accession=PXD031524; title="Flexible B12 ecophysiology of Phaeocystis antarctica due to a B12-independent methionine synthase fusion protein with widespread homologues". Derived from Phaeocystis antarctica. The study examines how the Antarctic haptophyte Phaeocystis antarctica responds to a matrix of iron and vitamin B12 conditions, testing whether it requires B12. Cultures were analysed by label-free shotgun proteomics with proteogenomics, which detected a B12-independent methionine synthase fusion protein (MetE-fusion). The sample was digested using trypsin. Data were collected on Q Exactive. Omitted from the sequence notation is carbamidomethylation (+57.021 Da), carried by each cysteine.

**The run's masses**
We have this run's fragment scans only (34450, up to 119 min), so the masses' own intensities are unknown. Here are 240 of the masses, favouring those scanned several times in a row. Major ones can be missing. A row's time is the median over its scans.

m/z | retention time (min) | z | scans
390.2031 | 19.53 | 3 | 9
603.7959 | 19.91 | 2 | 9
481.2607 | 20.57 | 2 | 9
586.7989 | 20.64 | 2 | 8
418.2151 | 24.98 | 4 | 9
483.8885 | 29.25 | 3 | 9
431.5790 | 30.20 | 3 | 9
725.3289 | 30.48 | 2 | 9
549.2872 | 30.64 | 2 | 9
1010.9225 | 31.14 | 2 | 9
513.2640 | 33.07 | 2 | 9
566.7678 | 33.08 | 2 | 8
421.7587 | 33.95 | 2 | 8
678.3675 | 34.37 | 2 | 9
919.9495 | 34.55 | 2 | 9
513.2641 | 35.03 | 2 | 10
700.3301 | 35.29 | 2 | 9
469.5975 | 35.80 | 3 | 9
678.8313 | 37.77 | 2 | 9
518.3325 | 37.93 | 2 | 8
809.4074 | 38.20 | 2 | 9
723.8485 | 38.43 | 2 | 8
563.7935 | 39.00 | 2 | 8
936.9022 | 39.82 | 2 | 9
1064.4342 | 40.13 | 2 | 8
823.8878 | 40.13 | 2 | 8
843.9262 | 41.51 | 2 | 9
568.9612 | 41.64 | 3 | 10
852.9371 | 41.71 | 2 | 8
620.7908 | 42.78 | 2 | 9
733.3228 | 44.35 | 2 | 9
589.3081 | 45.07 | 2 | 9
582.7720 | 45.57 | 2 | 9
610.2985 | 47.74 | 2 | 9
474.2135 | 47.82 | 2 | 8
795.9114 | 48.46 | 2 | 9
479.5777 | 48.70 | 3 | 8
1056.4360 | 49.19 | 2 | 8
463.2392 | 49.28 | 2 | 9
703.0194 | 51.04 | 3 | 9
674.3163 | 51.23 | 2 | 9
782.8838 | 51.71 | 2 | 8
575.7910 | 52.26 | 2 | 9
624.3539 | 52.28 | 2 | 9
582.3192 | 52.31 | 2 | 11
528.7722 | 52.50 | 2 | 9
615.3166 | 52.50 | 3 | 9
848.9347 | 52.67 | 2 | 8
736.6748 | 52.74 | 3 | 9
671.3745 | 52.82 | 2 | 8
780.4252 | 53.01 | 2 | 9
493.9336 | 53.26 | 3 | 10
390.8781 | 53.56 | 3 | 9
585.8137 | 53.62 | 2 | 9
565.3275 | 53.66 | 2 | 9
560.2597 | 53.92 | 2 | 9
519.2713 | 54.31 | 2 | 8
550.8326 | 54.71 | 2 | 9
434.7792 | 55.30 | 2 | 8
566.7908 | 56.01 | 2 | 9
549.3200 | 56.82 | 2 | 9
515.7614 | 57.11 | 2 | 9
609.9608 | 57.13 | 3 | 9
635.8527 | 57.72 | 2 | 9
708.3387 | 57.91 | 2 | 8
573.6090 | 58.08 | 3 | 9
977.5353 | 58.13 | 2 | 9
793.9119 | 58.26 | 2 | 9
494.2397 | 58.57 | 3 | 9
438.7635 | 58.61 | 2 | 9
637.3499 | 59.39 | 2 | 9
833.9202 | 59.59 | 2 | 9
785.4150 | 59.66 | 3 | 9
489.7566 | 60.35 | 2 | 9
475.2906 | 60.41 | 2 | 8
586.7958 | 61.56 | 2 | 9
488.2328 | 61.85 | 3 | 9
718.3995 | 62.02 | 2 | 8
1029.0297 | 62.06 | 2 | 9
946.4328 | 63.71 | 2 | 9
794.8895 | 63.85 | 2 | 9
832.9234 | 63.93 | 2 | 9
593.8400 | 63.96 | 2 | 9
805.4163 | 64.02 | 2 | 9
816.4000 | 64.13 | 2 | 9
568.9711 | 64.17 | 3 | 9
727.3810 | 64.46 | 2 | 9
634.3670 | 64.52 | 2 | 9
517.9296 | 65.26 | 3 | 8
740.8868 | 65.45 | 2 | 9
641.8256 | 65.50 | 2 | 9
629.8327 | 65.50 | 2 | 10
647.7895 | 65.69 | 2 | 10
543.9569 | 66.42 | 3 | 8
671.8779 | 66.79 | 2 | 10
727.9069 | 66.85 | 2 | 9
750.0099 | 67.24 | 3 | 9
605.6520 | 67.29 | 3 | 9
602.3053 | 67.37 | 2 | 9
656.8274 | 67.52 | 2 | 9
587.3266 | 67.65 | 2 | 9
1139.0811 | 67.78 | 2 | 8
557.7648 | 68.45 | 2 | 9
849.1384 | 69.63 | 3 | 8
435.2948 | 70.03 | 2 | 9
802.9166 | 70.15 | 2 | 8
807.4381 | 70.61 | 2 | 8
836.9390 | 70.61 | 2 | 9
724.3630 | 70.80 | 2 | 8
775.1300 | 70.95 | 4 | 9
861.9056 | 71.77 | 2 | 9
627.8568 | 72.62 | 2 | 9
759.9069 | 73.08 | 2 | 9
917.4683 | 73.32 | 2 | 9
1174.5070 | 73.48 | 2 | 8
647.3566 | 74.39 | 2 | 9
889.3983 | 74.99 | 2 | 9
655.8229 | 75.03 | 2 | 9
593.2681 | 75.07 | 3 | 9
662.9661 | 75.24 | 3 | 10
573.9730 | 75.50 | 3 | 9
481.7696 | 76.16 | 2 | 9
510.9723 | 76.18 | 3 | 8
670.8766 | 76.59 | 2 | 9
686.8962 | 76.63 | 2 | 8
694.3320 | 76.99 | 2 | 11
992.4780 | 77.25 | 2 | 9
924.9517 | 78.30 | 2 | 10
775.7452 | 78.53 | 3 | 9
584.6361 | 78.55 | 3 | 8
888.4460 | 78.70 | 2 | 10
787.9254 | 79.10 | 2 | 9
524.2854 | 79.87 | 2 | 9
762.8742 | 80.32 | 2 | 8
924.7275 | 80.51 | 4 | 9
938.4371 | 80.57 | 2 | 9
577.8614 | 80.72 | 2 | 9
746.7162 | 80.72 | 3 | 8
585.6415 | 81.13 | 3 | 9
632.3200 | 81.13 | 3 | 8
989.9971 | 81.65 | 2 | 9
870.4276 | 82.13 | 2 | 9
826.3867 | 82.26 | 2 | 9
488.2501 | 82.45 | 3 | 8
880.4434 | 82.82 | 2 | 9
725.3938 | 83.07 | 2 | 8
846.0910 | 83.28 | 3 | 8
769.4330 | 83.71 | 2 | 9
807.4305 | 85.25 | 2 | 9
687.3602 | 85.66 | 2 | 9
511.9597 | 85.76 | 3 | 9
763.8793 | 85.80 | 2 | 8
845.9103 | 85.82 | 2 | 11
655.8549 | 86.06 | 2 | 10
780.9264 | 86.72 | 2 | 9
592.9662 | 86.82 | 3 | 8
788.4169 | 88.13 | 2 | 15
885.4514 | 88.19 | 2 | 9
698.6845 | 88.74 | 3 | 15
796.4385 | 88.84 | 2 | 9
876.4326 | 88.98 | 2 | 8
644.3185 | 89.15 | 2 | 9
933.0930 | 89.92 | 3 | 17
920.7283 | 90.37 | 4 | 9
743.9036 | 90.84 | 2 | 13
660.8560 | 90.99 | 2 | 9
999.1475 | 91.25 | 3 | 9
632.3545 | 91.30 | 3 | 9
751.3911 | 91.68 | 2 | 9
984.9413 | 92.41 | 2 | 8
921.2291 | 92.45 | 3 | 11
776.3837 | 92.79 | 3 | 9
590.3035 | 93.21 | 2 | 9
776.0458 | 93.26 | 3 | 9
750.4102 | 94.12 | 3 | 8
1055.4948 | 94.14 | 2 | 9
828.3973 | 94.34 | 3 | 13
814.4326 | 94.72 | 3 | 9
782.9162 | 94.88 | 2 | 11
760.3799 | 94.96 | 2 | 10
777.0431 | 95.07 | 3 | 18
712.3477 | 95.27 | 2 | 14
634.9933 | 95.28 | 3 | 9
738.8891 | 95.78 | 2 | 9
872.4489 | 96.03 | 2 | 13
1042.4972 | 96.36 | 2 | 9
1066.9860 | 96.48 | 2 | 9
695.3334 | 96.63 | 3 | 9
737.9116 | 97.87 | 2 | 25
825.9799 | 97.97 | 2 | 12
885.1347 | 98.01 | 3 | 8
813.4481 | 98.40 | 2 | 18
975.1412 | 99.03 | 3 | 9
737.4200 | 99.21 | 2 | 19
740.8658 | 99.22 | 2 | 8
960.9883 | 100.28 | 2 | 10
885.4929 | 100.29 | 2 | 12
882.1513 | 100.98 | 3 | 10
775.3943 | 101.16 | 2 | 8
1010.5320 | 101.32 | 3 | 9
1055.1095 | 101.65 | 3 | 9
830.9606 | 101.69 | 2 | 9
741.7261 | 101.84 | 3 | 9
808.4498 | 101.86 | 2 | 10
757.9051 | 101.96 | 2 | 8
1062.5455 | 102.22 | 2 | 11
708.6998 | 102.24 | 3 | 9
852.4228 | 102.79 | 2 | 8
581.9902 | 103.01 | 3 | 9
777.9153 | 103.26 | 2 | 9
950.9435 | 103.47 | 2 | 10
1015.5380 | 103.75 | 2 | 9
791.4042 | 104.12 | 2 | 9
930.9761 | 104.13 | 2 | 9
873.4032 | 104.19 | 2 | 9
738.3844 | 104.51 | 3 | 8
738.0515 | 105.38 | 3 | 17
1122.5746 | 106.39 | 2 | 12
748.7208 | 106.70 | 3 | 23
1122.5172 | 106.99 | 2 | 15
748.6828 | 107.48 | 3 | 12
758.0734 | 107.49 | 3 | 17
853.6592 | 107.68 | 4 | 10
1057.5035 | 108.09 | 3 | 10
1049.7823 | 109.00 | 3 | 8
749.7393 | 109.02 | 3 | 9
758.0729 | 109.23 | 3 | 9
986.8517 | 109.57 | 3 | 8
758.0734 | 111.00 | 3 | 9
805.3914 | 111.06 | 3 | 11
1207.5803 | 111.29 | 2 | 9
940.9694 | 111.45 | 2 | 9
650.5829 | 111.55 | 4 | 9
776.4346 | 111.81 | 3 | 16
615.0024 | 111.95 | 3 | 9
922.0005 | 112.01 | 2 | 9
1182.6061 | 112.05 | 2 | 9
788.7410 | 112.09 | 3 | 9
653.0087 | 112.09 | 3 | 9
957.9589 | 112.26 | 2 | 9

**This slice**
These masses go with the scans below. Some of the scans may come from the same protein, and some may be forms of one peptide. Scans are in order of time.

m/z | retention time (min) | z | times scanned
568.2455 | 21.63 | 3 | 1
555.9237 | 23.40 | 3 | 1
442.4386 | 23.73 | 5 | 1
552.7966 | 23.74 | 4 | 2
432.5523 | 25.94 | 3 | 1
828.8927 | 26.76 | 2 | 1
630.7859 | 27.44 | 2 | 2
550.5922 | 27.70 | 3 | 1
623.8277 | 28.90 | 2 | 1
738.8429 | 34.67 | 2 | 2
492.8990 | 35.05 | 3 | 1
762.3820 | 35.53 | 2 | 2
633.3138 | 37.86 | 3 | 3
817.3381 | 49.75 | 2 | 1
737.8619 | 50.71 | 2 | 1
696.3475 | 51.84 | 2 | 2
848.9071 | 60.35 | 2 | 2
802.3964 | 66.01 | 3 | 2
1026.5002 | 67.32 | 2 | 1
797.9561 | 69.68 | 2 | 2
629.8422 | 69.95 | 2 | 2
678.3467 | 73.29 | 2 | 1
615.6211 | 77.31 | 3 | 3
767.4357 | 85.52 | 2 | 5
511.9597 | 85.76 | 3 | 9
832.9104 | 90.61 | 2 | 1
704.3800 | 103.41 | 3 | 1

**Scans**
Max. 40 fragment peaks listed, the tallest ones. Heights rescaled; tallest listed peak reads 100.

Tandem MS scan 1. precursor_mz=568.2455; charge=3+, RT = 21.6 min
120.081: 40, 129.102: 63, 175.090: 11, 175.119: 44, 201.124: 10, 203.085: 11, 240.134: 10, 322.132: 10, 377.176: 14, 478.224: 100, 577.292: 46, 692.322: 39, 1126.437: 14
Interpreted peaks:
ion	m/z
imm F	120.08
y1	175.12
int VT	201.12
y3	377.18
y4	478.22
y5	577.29
y6	692.32
b9	1126.44
ID: FKEEEM[Oxidation]NSDVTSDR
Estimated confidence: good

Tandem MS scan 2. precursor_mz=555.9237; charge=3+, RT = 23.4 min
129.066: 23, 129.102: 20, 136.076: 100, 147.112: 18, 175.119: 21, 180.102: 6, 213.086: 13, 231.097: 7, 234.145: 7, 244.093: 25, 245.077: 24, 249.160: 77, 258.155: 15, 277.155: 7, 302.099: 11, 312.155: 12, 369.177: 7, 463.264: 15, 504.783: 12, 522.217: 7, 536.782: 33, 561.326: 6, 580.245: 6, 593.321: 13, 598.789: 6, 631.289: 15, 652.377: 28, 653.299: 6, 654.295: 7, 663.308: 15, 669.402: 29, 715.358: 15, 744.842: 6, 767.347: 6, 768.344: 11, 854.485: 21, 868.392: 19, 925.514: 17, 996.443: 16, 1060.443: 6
Interpreted peaks:
ion	m/z
imm Y	136.08
y1	175.12
a2	249.16
y2-CH4SO	258.16
b2	277.16
y8-NH3++	522.22
y4	580.25
y5-CH4SO	653.30
y6-CH4SO	767.35
y7-CH4SO	868.39
y8-CH4SO	996.44
y8	1060.44
ID: LYETVQTNHEEM[Oxidation]R
Estimated confidence: good

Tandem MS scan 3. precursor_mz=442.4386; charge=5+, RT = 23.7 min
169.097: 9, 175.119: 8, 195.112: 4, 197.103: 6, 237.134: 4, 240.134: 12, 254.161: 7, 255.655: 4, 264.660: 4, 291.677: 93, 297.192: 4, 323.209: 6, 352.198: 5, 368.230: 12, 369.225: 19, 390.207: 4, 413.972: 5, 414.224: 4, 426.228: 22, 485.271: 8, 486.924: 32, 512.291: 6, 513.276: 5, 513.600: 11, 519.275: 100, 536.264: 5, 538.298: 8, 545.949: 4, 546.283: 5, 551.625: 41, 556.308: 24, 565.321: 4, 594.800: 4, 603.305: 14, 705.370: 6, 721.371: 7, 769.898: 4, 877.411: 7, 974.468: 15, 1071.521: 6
Interpreted peaks:
ion	m/z
int PA	169.10
y1	175.12
int PP	195.11
int PAA	240.13
y2-H2O	254.16
y5++	291.68
int KPA	297.19
y3-NH3	352.20
int KPAA	368.23
y3	369.23
y8++	426.23
b5	485.27
y14+++	486.92
y15+++	519.28
b6-H2O	538.30
y16+++	551.63
b6	556.31
y5-NH3	565.32
y12++	603.31
y14-NH3++	721.37
y15-NH3++	769.90
ID: STKPAAPPPRPGAEGPDGRPPR
Estimated confidence: good

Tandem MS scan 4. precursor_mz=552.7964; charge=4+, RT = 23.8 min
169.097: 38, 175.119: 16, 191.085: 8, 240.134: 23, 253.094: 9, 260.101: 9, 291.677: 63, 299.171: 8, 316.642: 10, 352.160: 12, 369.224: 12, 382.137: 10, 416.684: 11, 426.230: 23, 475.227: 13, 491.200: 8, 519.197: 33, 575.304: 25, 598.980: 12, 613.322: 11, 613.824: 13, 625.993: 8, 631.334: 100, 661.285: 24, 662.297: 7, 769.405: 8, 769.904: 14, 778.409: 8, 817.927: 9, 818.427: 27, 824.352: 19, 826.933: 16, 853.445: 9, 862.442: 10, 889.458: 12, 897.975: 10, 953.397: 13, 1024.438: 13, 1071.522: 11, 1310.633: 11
Same neutral mass as scan 3, at another charge and at about the same time. The peaks in common include that scan's y1, y3, y5++ and y8++.
Interpreted peaks:
ion	m/z
int PA	169.10
y1	175.12
int PAA	240.13
y5++	291.68
b3-H2O	299.17
y3	369.22
y8++	426.23
y17+++	575.30
y18+++	598.98
y19+++	631.33
y15-H2O++	769.41
y15-NH3++	769.90
y15++	778.41
y16-H2O++	817.93
y16-NH3++	818.43
y16++	826.93
y17-H2O++	853.45
y17++	862.44
y18-NH3++	889.46
y18++	897.98
ID: STKPAAPPPRPGAEGPDGRPPR
Estimated confidence: good

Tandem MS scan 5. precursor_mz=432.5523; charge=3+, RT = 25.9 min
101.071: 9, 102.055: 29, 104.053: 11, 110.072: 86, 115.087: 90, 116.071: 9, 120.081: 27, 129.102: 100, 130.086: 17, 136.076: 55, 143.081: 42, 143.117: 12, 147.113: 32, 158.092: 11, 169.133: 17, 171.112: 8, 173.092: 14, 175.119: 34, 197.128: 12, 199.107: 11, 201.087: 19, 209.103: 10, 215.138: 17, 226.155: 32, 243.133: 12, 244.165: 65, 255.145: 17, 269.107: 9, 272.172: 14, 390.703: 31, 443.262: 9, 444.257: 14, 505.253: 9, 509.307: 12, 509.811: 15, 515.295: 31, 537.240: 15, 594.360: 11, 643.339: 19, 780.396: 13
Interpreted peaks:
ion	m/z
imm E	102.06
imm M	104.05
imm H	110.07
a2	115.09
y1-H2O	129.10
y1-NH3	130.09
b2	143.08
y1	147.11
int AE-CO	173.09
int AE	201.09
int HA	209.10
int EL-CO	215.14
y2-H2O	226.16
int EL	243.13
y2	244.17
int MH	269.11
y8++	390.70
y5	443.26
y7	643.34
y8	780.40
ID: AAELMHAEAGAPK
Estimated confidence: firm

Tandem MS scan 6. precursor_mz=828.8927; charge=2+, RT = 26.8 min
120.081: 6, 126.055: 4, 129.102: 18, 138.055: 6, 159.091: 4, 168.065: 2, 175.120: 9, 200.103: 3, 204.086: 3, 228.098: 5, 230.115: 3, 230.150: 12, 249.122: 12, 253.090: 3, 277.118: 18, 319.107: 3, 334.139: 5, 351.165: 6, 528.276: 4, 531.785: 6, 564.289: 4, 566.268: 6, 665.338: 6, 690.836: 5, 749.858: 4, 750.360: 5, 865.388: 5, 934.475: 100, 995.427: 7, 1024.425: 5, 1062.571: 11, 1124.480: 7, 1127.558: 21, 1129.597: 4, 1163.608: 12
Interpreted peaks:
ion	m/z
imm F	120.08
y1	175.12
int TK	230.15
a2	249.12
b2	277.12
int GCT	319.11
b3	334.14
y9++	531.79
y4	566.27
y5	665.34
y12++	690.84
y8	934.48
y9	1062.57
y10	1163.61
ID: FEGCTKPTAVNYNR
Estimated confidence: firm

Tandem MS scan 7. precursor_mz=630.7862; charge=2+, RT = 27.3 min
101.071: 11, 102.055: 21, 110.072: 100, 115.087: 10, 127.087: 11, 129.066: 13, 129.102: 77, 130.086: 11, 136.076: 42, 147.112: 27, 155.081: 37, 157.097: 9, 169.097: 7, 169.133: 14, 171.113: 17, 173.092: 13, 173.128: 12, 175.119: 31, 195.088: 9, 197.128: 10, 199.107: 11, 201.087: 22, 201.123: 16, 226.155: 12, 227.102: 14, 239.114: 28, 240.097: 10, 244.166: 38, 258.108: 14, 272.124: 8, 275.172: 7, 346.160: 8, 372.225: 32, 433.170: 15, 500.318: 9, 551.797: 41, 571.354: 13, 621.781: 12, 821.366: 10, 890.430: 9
Interpreted peaks:
ion	m/z
imm E	102.06
imm H	110.07
y1-H2O	129.10
y1-NH3	130.09
imm Y	136.08
y1	147.11
y2-H2O	226.16
b2	239.11
y2	244.17
prec-H2O++	621.78
ID: HTYEGEWNPK
Estimated confidence: good

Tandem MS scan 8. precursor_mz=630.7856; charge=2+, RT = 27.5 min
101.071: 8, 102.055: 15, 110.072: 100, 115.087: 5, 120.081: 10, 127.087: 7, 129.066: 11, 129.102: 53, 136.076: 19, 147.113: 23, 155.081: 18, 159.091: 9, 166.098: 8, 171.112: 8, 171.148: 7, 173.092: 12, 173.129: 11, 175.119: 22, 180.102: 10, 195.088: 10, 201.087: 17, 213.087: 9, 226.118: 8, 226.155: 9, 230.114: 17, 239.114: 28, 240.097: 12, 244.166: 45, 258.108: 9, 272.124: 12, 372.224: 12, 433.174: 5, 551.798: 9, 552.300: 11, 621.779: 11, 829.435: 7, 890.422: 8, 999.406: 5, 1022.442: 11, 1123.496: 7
Same precursor as scan 7 and at about the same time. Recurring here: scan 7's b2, y1 and y2.
Interpreted peaks:
ion	m/z
imm E	102.06
imm H	110.07
y1-H2O	129.10
imm Y	136.08
y1	147.11
imm W	159.09
y2-H2O	226.16
b2	239.11
y2	244.17
prec-H2O++	621.78
y9	1123.50
ID: HTYEGEWNPK
Estimated confidence: good

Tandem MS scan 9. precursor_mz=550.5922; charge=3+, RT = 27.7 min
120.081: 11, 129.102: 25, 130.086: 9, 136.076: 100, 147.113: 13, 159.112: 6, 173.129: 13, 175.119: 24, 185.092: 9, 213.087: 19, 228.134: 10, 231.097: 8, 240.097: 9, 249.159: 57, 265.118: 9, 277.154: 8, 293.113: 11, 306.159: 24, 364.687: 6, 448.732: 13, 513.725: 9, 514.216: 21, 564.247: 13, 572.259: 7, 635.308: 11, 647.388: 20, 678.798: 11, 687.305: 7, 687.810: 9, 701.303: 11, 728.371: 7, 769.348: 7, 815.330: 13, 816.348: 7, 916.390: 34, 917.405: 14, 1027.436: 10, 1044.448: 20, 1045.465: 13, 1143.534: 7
Compared with scan 2, this peptide measures about 15.99 Da lighter. The peaks in common include that scan's b2 and y1. Moved by the same mass: scan 2's y4 to 564.25, y8 to 1044.45.
Interpreted peaks:
ion	m/z
imm Y	136.08
y1	175.12
int ET-H2O	213.09
int VQ	228.13
int ET	231.10
a2	249.16
int YE-CO	265.12
b2	277.15
int YE	293.11
y2	306.16
y8-H2O++	513.73
y8-NH3++	514.22
y4	564.25
y9++	572.26
y11-NH3++	678.80
y11++	687.31
y11++ M+1	687.81
y5	701.30
y7	916.39
y8-NH3	1027.44
y8	1044.45
y9	1143.53
ID: LYETVQTNHEEMR
Estimated confidence: firm

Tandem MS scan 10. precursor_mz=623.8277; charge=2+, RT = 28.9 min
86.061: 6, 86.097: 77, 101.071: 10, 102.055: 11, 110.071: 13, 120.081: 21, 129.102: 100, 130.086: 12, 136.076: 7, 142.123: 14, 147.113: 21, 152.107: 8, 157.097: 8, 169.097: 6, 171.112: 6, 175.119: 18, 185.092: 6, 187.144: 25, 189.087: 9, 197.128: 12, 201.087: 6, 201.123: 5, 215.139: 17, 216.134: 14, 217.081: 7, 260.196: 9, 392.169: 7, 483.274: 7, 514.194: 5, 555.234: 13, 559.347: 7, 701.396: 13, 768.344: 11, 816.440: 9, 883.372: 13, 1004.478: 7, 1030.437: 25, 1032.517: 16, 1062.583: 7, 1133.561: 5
Interpreted peaks:
ion	m/z
imm L/I	86.10
imm Q	101.07
imm E	102.06
y1-H2O	129.10
y1-NH3	130.09
y1	147.11
a2	187.14
b2-H2O	197.13
b2	215.14
y2	260.20
y5	559.35
y7	816.44
y9	1032.52
y10	1133.56
ID: LTSEEQAEVIK
Estimated confidence: firm

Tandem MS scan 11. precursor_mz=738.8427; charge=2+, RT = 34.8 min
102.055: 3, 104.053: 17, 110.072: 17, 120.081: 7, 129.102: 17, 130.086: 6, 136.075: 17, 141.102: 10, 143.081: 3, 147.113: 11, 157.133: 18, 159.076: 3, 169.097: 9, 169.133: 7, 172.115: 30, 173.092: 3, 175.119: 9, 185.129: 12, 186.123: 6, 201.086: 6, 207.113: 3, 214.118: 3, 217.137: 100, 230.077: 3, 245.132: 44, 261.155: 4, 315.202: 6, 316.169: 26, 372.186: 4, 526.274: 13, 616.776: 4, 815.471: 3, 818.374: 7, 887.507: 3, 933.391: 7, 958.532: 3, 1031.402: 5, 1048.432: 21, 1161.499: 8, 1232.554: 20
Interpreted peaks:
ion	m/z
imm E	102.06
imm M	104.05
imm H	110.07
y1-H2O	129.10
y1-NH3	130.09
imm Y	136.08
y1	147.11
int IA-CO	157.13
int IA	185.13
a2	217.14
b2	245.13
y2	261.16
b3	316.17
y3-NH3	372.19
y4	526.27
y10++	616.78
y6	818.37
y8-NH3	1031.40
y8	1048.43
y10	1232.55
ID: MIAIDDEYHQNK
Estimated confidence: firm

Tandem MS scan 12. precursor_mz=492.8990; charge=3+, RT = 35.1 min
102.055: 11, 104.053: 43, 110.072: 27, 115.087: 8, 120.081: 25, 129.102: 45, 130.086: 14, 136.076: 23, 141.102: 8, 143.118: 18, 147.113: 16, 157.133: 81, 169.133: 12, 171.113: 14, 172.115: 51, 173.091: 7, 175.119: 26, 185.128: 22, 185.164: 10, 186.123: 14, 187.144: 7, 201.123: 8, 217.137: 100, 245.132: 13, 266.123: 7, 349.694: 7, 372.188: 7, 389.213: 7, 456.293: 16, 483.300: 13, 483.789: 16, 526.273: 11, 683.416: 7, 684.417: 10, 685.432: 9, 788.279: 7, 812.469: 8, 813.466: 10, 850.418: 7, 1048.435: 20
The same neutral mass as scan 11, in a different charge state and at about the same time. The peaks in common include that scan's b2, y1, y4 and y8.
Interpreted peaks:
ion	m/z
imm E	102.06
imm M	104.05
imm H	110.07
y1-H2O	129.10
y1-NH3	130.09
imm Y	136.08
y1	147.11
a2	217.14
b2	245.13
y3-NH3	372.19
y3	389.21
y4	526.27
y8	1048.44
ID: MIAIDDEYHQNK
Estimated confidence: good

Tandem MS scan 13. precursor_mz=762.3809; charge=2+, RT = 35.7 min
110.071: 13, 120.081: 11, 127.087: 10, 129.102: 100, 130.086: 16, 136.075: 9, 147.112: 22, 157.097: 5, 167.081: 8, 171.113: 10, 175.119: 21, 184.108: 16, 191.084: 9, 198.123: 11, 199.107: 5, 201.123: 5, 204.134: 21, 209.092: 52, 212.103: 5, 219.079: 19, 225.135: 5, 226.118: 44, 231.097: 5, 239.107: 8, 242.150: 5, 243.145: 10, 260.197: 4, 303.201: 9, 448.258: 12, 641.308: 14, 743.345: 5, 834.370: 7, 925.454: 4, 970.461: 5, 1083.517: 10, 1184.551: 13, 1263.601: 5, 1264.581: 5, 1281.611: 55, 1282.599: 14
Interpreted peaks:
ion	m/z
imm F	120.08
y1-H2O	129.10
y1-NH3	130.09
y1	147.11
b2-H2O	225.14
b2-NH3	226.12
b2	243.15
y2	260.20
y4	448.26
y12++	641.31
y8	925.45
y10	1083.52
y11	1184.55
y12-H2O	1263.60
y12	1281.61
ID: NKPTGTSFQDGMLK
Estimated confidence: firm

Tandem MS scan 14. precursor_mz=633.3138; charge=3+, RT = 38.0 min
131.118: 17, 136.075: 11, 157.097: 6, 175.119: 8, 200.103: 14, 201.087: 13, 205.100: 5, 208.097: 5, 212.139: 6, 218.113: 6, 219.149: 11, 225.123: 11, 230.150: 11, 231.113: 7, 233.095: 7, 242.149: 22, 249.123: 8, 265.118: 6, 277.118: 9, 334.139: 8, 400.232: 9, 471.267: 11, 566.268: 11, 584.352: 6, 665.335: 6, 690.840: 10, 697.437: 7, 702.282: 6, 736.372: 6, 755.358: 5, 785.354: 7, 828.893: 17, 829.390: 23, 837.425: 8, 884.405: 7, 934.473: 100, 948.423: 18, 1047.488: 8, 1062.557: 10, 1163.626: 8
Compared with scan 6, the neutral mass is about 241.15 Da heavier. Shared peaks include scan 6's y1, y4, y5, y8 and y12++.
Interpreted peaks:
ion	m/z
imm Y	136.08
y1	175.12
int TK-H2O	212.14
b2-NH3	225.12
int TK	230.15
b2	242.15
int FE-CO	249.12
int FE	277.12
int FEG	334.14
y4	566.27
y5	665.34
y12++	690.84
y6	736.37
y13++	755.36
y14++	828.89
y14++ M+1	829.39
y7	837.43
y15-NH3++	884.41
y8	934.47
ID: IQFEGCTKPTAVNYNR
Estimated confidence: firm

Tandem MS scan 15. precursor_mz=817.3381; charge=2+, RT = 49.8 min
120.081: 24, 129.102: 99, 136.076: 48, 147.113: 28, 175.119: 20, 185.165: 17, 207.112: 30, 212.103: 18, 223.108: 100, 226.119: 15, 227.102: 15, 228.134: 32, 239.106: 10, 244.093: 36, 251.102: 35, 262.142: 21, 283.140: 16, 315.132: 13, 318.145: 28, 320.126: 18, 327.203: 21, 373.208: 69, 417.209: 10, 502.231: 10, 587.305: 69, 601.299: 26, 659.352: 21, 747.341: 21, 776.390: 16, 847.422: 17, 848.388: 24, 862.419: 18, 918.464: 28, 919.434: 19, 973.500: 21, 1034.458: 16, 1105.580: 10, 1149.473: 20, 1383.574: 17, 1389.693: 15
Interpreted peaks:
ion	m/z
imm F	120.08
y1-H2O	129.10
imm Y	136.08
y1	147.11
a2	223.11
b2	251.10
y2	262.14
b3-H2O	320.13
y5	587.31
y6	747.34
y7	848.39
y8	919.43
y9	1034.46
y10	1149.47
y12	1383.57
ID: SYSFDDATCPIDDK
Estimated confidence: firm

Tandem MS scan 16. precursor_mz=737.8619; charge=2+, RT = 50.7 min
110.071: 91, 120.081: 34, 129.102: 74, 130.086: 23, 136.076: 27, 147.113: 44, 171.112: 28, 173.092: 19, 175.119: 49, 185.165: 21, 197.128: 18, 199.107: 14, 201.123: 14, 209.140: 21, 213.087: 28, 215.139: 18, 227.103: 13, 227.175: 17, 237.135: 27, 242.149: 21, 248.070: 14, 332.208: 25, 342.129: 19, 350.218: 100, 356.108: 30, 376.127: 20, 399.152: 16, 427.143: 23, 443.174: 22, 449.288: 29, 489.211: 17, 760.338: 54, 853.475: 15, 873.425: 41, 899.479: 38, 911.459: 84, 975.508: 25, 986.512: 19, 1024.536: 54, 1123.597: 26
Interpreted peaks:
ion	m/z
y1	175.12
b2	248.07
b3	376.13
b4	489.21
y7	760.34
y8	873.43
y9	986.51
ID: SCQLILPAEACGR
Estimated confidence: firm

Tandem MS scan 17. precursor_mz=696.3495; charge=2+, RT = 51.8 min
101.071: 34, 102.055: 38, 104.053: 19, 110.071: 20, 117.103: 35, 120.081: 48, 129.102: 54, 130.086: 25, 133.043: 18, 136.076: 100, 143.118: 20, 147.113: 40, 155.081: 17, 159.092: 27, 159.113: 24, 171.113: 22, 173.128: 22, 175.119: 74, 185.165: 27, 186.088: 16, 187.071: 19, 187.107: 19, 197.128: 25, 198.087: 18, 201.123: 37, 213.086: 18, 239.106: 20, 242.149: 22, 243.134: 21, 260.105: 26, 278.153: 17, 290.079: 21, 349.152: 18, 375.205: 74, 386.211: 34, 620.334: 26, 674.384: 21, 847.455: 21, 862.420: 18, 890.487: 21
Interpreted peaks:
ion	m/z
imm E	102.06
imm M	104.05
y1-H2O	129.10
y1-NH3	130.09
imm C(cam)	133.04
y1	147.11
b2	260.11
y2	278.15
y3	375.21
y6	674.38
ID: VCEESIVTVPMK
Estimated confidence: good

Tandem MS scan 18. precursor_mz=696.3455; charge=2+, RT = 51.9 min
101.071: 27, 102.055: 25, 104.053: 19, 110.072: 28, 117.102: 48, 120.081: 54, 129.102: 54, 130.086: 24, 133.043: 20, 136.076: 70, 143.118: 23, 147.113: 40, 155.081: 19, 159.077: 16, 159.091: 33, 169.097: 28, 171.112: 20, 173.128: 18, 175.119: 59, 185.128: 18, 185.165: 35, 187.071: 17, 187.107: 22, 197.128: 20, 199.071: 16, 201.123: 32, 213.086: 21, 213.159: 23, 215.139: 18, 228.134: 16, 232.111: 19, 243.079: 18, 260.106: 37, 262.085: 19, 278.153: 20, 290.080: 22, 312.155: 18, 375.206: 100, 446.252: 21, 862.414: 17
The same precursor as scan 17 and at about the same time. The peaks in common include that scan's b2, y1, y2 and y3.
Interpreted peaks:
ion	m/z
imm E	102.06
imm M	104.05
y1-H2O	129.10
y1-NH3	130.09
imm C(cam)	133.04
y1	147.11
a2	232.11
b2	260.11
y2	278.15
y3	375.21
ID: VCEESIVTVPMK
Estimated confidence: good

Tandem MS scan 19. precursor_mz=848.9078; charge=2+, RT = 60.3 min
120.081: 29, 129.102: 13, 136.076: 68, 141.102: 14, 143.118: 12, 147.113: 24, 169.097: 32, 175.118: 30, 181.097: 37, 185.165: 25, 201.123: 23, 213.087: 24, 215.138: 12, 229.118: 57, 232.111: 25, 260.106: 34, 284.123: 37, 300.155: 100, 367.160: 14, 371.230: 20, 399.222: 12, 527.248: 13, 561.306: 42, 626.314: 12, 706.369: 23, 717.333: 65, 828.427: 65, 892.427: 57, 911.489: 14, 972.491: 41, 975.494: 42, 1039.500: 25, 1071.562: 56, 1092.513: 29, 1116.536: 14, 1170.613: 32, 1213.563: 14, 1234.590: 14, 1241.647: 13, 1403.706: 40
Interpreted peaks:
ion	m/z
imm F	120.08
y1-H2O	129.10
y1	147.11
a2	201.12
b2	229.12
b3	300.16
a4	371.23
b4	399.22
y5	561.31
y8-CH4SO	828.43
y8	892.43
y9-CH4SO	975.49
y9	1039.50
y11-CH4SO	1234.59
ID: LDAVCVFPSM[Oxidation]PAVM[Oxidation]K
Estimated confidence: firm

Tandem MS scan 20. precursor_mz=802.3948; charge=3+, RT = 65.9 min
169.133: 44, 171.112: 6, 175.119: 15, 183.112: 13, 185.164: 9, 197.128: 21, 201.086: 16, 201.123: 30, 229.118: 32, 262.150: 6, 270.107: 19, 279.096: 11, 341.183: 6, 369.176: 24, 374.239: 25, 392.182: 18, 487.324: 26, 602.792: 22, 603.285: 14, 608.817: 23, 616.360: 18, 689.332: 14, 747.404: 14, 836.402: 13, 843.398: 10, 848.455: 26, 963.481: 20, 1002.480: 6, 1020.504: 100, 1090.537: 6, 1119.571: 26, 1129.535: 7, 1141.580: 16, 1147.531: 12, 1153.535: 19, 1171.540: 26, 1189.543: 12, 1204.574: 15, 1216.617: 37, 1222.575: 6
Interpreted peaks:
ion	m/z
int PV-CO	169.13
int LG	171.11
int PV	197.13
a2	201.12
b2	229.12
int DY	279.10
int PVGD	369.18
y4	374.24
b3	392.18
y5	487.32
y12++	608.82
y6	616.36
y7	747.40
b7	843.40
y8	848.46
y9	963.48
y10-H2O	1002.48
y10	1020.50
y11	1119.57
b11-H2O	1171.54
b11	1189.54
y12	1216.62
ID: IDYVNTHGTSTPVGDTMELGGIK
Estimated confidence: firm

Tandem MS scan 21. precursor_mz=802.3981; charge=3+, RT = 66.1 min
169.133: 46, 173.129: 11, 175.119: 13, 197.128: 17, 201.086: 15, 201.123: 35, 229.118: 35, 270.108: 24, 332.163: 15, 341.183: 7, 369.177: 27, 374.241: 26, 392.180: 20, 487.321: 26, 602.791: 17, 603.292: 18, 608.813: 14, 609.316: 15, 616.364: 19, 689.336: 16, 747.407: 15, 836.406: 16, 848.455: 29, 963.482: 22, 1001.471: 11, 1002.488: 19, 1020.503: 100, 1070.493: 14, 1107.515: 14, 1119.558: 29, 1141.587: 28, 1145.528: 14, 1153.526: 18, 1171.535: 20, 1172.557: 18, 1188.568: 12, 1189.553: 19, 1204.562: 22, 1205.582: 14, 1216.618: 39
Same precursor as scan 20 and at about the same time. Shared peaks include that scan's y6, y7, y8, y9, y10, y11, y12 and y12++.
Interpreted peaks:
ion	m/z
int PV-CO	169.13
int PV	197.13
a2	201.12
b2	229.12
int PVGD	369.18
y4	374.24
b3	392.18
y5	487.32
y12++	608.81
y12++ M+1	609.32
y6	616.36
y7	747.41
y8	848.46
y9	963.48
b9	1001.47
y10-H2O	1002.49
y10	1020.50
b10-H2O	1070.49
y11	1119.56
b11-H2O	1171.54
b11	1189.55
y12	1216.62
ID: IDYVNTHGTSTPVGDTMELGGIK
Estimated confidence: good

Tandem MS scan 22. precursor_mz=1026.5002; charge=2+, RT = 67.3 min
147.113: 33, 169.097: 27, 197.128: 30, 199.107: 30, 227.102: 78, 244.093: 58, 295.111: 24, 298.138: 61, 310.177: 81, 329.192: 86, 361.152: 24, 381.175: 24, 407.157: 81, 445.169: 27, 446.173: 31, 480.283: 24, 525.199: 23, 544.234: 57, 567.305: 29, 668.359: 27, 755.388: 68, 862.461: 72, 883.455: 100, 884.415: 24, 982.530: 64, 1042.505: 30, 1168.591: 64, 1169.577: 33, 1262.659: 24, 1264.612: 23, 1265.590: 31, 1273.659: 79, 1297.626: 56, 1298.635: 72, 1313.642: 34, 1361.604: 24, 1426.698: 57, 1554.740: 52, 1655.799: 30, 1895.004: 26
Interpreted peaks:
ion	m/z
y1	147.11
b2	197.13
int PE-CO	199.11
int PE	227.10
int PEA	298.14
y2	310.18
int EEW	445.17
y4	480.28
y5	567.31
y6	668.36
y7	755.39
y8	883.46
b8	884.42
y9	982.53
y10	1168.59
b11	1297.63
b11 M+1	1298.64
y12	1426.70
y13	1554.74
y14	1655.80
ID: VPEATQEEWVQSTSGLYK
Estimated confidence: firm

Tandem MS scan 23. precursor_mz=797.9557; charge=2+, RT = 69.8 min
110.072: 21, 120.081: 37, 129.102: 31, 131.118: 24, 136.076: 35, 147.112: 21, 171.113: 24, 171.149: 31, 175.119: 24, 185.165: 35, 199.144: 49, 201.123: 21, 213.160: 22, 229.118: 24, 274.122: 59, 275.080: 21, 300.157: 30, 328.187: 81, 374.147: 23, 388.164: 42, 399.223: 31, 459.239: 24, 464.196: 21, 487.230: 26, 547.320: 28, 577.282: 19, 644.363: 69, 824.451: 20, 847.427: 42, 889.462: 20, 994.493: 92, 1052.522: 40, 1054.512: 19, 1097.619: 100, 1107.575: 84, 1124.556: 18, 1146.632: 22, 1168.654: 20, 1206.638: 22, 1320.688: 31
Interpreted peaks:
ion	m/z
y1-H2O	129.10
y1	147.11
a2	171.15
b2	199.14
int EVA	300.16
b3	328.19
y8-NH3++	399.22
y4-NH3	459.24
y6	644.36
y11	1097.62
y12	1168.65
ID: VVEVAPSVGLPADLTK
Estimated confidence: good

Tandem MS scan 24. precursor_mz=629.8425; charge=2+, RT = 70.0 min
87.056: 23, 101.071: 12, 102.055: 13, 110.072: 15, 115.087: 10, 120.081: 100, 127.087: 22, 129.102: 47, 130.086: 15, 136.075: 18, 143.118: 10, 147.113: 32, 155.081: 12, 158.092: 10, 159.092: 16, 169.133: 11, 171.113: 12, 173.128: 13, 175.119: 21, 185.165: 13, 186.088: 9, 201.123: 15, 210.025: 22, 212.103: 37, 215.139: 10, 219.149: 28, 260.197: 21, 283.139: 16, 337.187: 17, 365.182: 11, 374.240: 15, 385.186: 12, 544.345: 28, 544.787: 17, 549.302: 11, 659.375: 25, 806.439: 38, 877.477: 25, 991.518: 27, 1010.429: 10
Interpreted peaks:
ion	m/z
imm N	87.06
imm F	120.08
int GP-CO	127.09
y1-H2O	129.10
y1-NH3	130.09
a2	143.12
y1	147.11
int GP	155.08
int NA-CO	158.09
b2	171.11
int NA	186.09
int PN	212.10
y2	260.20
int PNA	283.14
b4-NH3	365.18
y3	374.24
y5	544.35
y10++	544.79
y6	659.38
y7	806.44
y8	877.48
y9	991.52
ID: LGPNAFDGLNLK
Estimated confidence: firm

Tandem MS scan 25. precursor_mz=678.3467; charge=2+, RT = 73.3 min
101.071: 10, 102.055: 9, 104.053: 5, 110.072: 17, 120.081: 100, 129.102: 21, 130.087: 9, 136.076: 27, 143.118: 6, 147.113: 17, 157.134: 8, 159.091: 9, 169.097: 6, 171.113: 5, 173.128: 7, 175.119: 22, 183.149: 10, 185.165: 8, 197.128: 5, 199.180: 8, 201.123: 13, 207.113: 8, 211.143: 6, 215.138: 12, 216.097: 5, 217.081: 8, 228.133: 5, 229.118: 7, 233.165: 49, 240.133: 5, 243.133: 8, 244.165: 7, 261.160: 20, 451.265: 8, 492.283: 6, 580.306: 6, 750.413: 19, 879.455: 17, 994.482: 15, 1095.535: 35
Interpreted peaks:
ion	m/z
imm E	102.06
imm F	120.08
imm Y	136.08
int GI-CO	143.12
int GI	171.11
y1	175.12
int LT-H2O	197.13
int LT	215.14
int TD	217.08
a2	233.17
int IE	243.13
b2	261.16
y3	451.27
y4	580.31
y6	750.41
y7	879.46
y8	994.48
y9	1095.54
ID: FLTDEGIEYLR
Estimated confidence: firm

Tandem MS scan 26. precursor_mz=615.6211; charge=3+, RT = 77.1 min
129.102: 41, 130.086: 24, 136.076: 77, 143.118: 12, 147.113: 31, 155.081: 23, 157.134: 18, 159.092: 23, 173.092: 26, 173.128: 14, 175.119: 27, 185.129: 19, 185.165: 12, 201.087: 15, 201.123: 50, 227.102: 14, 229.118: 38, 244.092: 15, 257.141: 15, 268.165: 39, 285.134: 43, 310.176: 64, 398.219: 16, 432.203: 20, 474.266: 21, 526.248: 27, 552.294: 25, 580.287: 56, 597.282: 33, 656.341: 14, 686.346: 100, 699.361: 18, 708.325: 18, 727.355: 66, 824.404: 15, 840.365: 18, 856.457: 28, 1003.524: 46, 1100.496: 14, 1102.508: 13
Interpreted peaks:
ion	m/z
y1-H2O	129.10
y1-NH3	130.09
imm Y	136.08
y1	147.11
int AL-CO	157.13
a2	173.09
int AL	185.13
b2	201.09
int DQ	244.09
int FH-CO	257.14
int FH	285.13
y2	310.18
int LFH	398.22
int FHF	432.20
y4	526.25
b5-H2O	580.29
y5	597.28
y6-NH3	708.33
b6-H2O	727.36
b7-H2O	824.40
y7	840.37
y9	1100.50
b9-H2O	1102.51
ID: EALFHFPYDQATDYK
Estimated confidence: firm

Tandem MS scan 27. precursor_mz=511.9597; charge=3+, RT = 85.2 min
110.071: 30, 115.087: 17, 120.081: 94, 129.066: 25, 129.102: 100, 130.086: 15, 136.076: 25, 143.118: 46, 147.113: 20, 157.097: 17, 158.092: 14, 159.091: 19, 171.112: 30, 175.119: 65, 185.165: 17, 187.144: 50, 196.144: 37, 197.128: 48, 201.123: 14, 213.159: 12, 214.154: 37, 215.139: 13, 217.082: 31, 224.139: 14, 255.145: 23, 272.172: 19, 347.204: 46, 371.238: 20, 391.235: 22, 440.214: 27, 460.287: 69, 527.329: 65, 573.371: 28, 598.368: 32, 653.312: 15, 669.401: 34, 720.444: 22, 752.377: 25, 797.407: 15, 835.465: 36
Interpreted peaks:
ion	m/z
a2	157.10
y1-NH3	158.09
y1	175.12
y2-NH3	255.15
y2	272.17
y3	371.24
y5	527.33
y6	598.37
b6	653.31
y7	669.40
b7	752.38
ID: SPPIEEVIAAGVVPR
Estimated confidence: firm

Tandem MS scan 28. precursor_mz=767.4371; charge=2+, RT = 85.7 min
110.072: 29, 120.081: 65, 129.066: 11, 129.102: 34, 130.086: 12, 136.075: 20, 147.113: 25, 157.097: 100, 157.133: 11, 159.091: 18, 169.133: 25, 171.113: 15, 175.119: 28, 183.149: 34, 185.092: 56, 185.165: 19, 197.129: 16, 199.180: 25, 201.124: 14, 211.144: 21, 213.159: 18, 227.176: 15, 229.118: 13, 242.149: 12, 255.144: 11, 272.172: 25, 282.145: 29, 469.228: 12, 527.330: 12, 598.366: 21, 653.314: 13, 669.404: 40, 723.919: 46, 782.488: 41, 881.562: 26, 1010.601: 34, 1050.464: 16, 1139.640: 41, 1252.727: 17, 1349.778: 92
The same neutral mass as scan 27, at another charge. Shared peaks include scan 27's b6, y1, y2, y5, y6 and y7.
Interpreted peaks:
ion	m/z
int AG	129.07
a2	157.10
int VP-CO	169.13
y1	175.12
int PI-CO	183.15
b2	185.09
int VI-CO	185.17
int VP	197.13
int EV-CO	201.12
int PI	211.14
int VI	213.16
int EV	229.12
y2-NH3	255.14
y2	272.17
b3	282.15
int PIEE	469.23
y5	527.33
y6	598.37
b6	653.31
y7	669.40
y14++	723.92
y8	782.49
y9	881.56
y10	1010.60
y11	1139.64
y12	1252.73
y13	1349.78
ID: SPPIEEVIAAGVVPR
Estimated confidence: firm

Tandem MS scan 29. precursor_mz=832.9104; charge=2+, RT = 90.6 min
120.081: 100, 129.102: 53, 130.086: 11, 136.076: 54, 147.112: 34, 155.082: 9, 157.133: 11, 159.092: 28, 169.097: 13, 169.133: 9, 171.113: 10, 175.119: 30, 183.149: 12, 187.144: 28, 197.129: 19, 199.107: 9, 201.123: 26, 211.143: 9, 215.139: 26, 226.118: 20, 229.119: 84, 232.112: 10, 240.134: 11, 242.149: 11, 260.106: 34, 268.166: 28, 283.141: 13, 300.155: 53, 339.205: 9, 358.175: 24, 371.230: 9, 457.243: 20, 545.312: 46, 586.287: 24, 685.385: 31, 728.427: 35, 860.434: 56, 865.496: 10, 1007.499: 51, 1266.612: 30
Against scan 19, the neutral mass is about 31.99 Da lighter. Recurring here: that scan's b2, b3 and y1. Shifted by that mass: scan 19's y8 to 860.43, y9 to 1007.50.
Interpreted peaks:
ion	m/z
imm F	120.08
y1-H2O	129.10
y1-NH3	130.09
y1	147.11
int PA	169.10
int AV	171.11
a2	201.12
b2	229.12
int VC-CO	232.11
int VC	260.11
int PAV	268.17
b3	300.16
y5	545.31
y8	860.43
y9	1007.50
y11	1266.61
ID: LDAVCVFPSMPAVMK
Estimated confidence: good

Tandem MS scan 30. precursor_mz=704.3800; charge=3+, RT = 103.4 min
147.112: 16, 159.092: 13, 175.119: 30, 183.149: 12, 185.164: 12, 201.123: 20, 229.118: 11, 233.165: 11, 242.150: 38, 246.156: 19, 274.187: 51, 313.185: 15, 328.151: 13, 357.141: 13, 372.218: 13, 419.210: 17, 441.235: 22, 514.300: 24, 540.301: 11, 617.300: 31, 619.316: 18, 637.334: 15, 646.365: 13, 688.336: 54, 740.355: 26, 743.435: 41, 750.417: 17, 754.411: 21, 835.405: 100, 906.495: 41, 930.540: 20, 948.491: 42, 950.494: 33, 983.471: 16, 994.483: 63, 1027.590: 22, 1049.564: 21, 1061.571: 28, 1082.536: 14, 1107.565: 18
Interpreted peaks:
ion	m/z
y1	175.12
b2	242.15
y2	246.16
b3	313.19
int PSGD	357.14
y5	617.30
y6	688.34
b8	740.36
y7	835.41
y8	948.49
b10	950.49
b11	1049.56
y9	1061.57
ID: LQAPSGDAPLVLLFANQEAR as its M+1 isotope
Estimated confidence: good

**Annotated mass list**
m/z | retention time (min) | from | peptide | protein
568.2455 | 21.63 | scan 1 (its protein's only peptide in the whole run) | FKEEEM[Oxidation]NSDVTSDR | Uncharacterized protein (A0A7S0HTB3) (rests on one peptide)
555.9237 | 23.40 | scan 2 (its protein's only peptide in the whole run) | LYETVQTNHEEM[Oxidation]R | KIF-binding protein (A0A7S0EKB2) (rests on one peptide)
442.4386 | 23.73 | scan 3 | STKPAAPPPRPGAEGPDGRPPR | Plectin/eS10 N-terminal domain-containing protein (A0A7S0HMZ6)
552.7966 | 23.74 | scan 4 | STKPAAPPPRPGAEGPDGRPPR | Plectin/eS10 N-terminal domain-containing protein (A0A7S0HMZ6)
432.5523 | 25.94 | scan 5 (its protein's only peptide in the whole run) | AAELMHAEAGAPK | Inositol phosphatase domain-containing protein (A0A7S0HD06) (rests on one peptide)
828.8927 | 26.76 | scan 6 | FEGCTKPTAVNYNR | Uncharacterized protein (A0A7S0F3D2)
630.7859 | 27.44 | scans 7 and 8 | HTYEGEWNPK | Transmembrane 9 superfamily member (A0A7S0HB10)
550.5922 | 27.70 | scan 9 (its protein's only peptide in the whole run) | LYETVQTNHEEMR | KIF-binding protein (A0A7S0EKB2) (rests on one peptide)
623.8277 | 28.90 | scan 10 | LTSEEQAEVIK | Glucosylceramidase (A0A7S0E3W1)
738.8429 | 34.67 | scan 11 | MIAIDDEYHQNK | Uncharacterized protein (A0A7S0F3D2)
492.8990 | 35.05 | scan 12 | MIAIDDEYHQNK | Uncharacterized protein (A0A7S0F3D2)
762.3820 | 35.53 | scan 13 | NKPTGTSFQDGMLK | magnesium chelatase (A0A6T7T859)
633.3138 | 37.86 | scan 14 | IQFEGCTKPTAVNYNR | Uncharacterized protein (A0A7S0F3D2)
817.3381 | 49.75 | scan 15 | SYSFDDATCPIDDK | Glucosylceramidase (A0A7S0E3W1)
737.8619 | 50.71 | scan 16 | SCQLILPAEACGR | Rab GDP dissociation inhibitor (A0A7S0HHQ9)
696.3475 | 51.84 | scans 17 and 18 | VCEESIVTVPMK | TauD/TfdA-like domain-containing protein (A0A7S0ER57)
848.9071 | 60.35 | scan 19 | LDAVCVFPSM[Oxidation]PAVM[Oxidation]K | magnesium chelatase (A0A6T7T859)
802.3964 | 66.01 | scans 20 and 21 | IDYVNTHGTSTPVGDTMELGGIK | Nodulation protein E (A0A7S0I5H8)
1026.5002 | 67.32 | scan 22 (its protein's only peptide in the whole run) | VPEATQEEWVQSTSGLYK | ATP-dependent Clp protease proteolytic subunit (A0A7S0HKU4) (rests on one peptide)
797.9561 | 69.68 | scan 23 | VVEVAPSVGLPADLTK | Pyruvate carboxylase (A0A7S0E4E3)
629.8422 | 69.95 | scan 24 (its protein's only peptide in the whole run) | LGPNAFDGLNLK | Uncharacterized protein (A0A7S0H8H1) (rests on one peptide)
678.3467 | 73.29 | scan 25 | FLTDEGIEYLR | Plectin/eS10 N-terminal domain-containing protein (A0A7S0HMZ6)
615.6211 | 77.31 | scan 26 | EALFHFPYDQATDYK | Uncharacterized protein (A0A7S0F3D2)
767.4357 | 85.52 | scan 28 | SPPIEEVIAAGVVPR | IBB domain-containing protein (A0A7S0HUQ3)
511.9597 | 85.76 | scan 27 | SPPIEEVIAAGVVPR | IBB domain-containing protein (A0A7S0HUQ3)
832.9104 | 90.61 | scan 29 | LDAVCVFPSMPAVMK | magnesium chelatase (A0A6T7T859)
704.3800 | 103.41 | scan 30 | LQAPSGDAPLVLLFANQEAR as its M+1 isotope | -

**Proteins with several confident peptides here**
- Scans 3, 4 and 25: 2 peptides of Plectin/eS10 N-terminal domain-containing protein (PANT1444_LOCUS13792, A0A7S0HMZ6). These scans cover residues 67-77 and 94-115 of its 151 residues.
- Scans 6, 11, 12, 14 and 26: 4 peptides of Uncharacterized protein (PANT1444_LOCUS16437, A0A7S0F3D2). These scans cover residues 74-88, 287-298 and 564-579 of its 666 residues.
- Scans 10 and 15: 2 peptides of Glucosylceramidase (PANT1444_LOCUS3493, A0A7S0E3W1). These scans cover residues 83-93 and 122-135 of its 848 residues.
- Scans 13, 19 and 29: 2 peptides of magnesium chelatase (PANT1444_LOCUS16355, A0A6T7T859). These scans cover residues 144-158 and 184-197 of its 685 residues.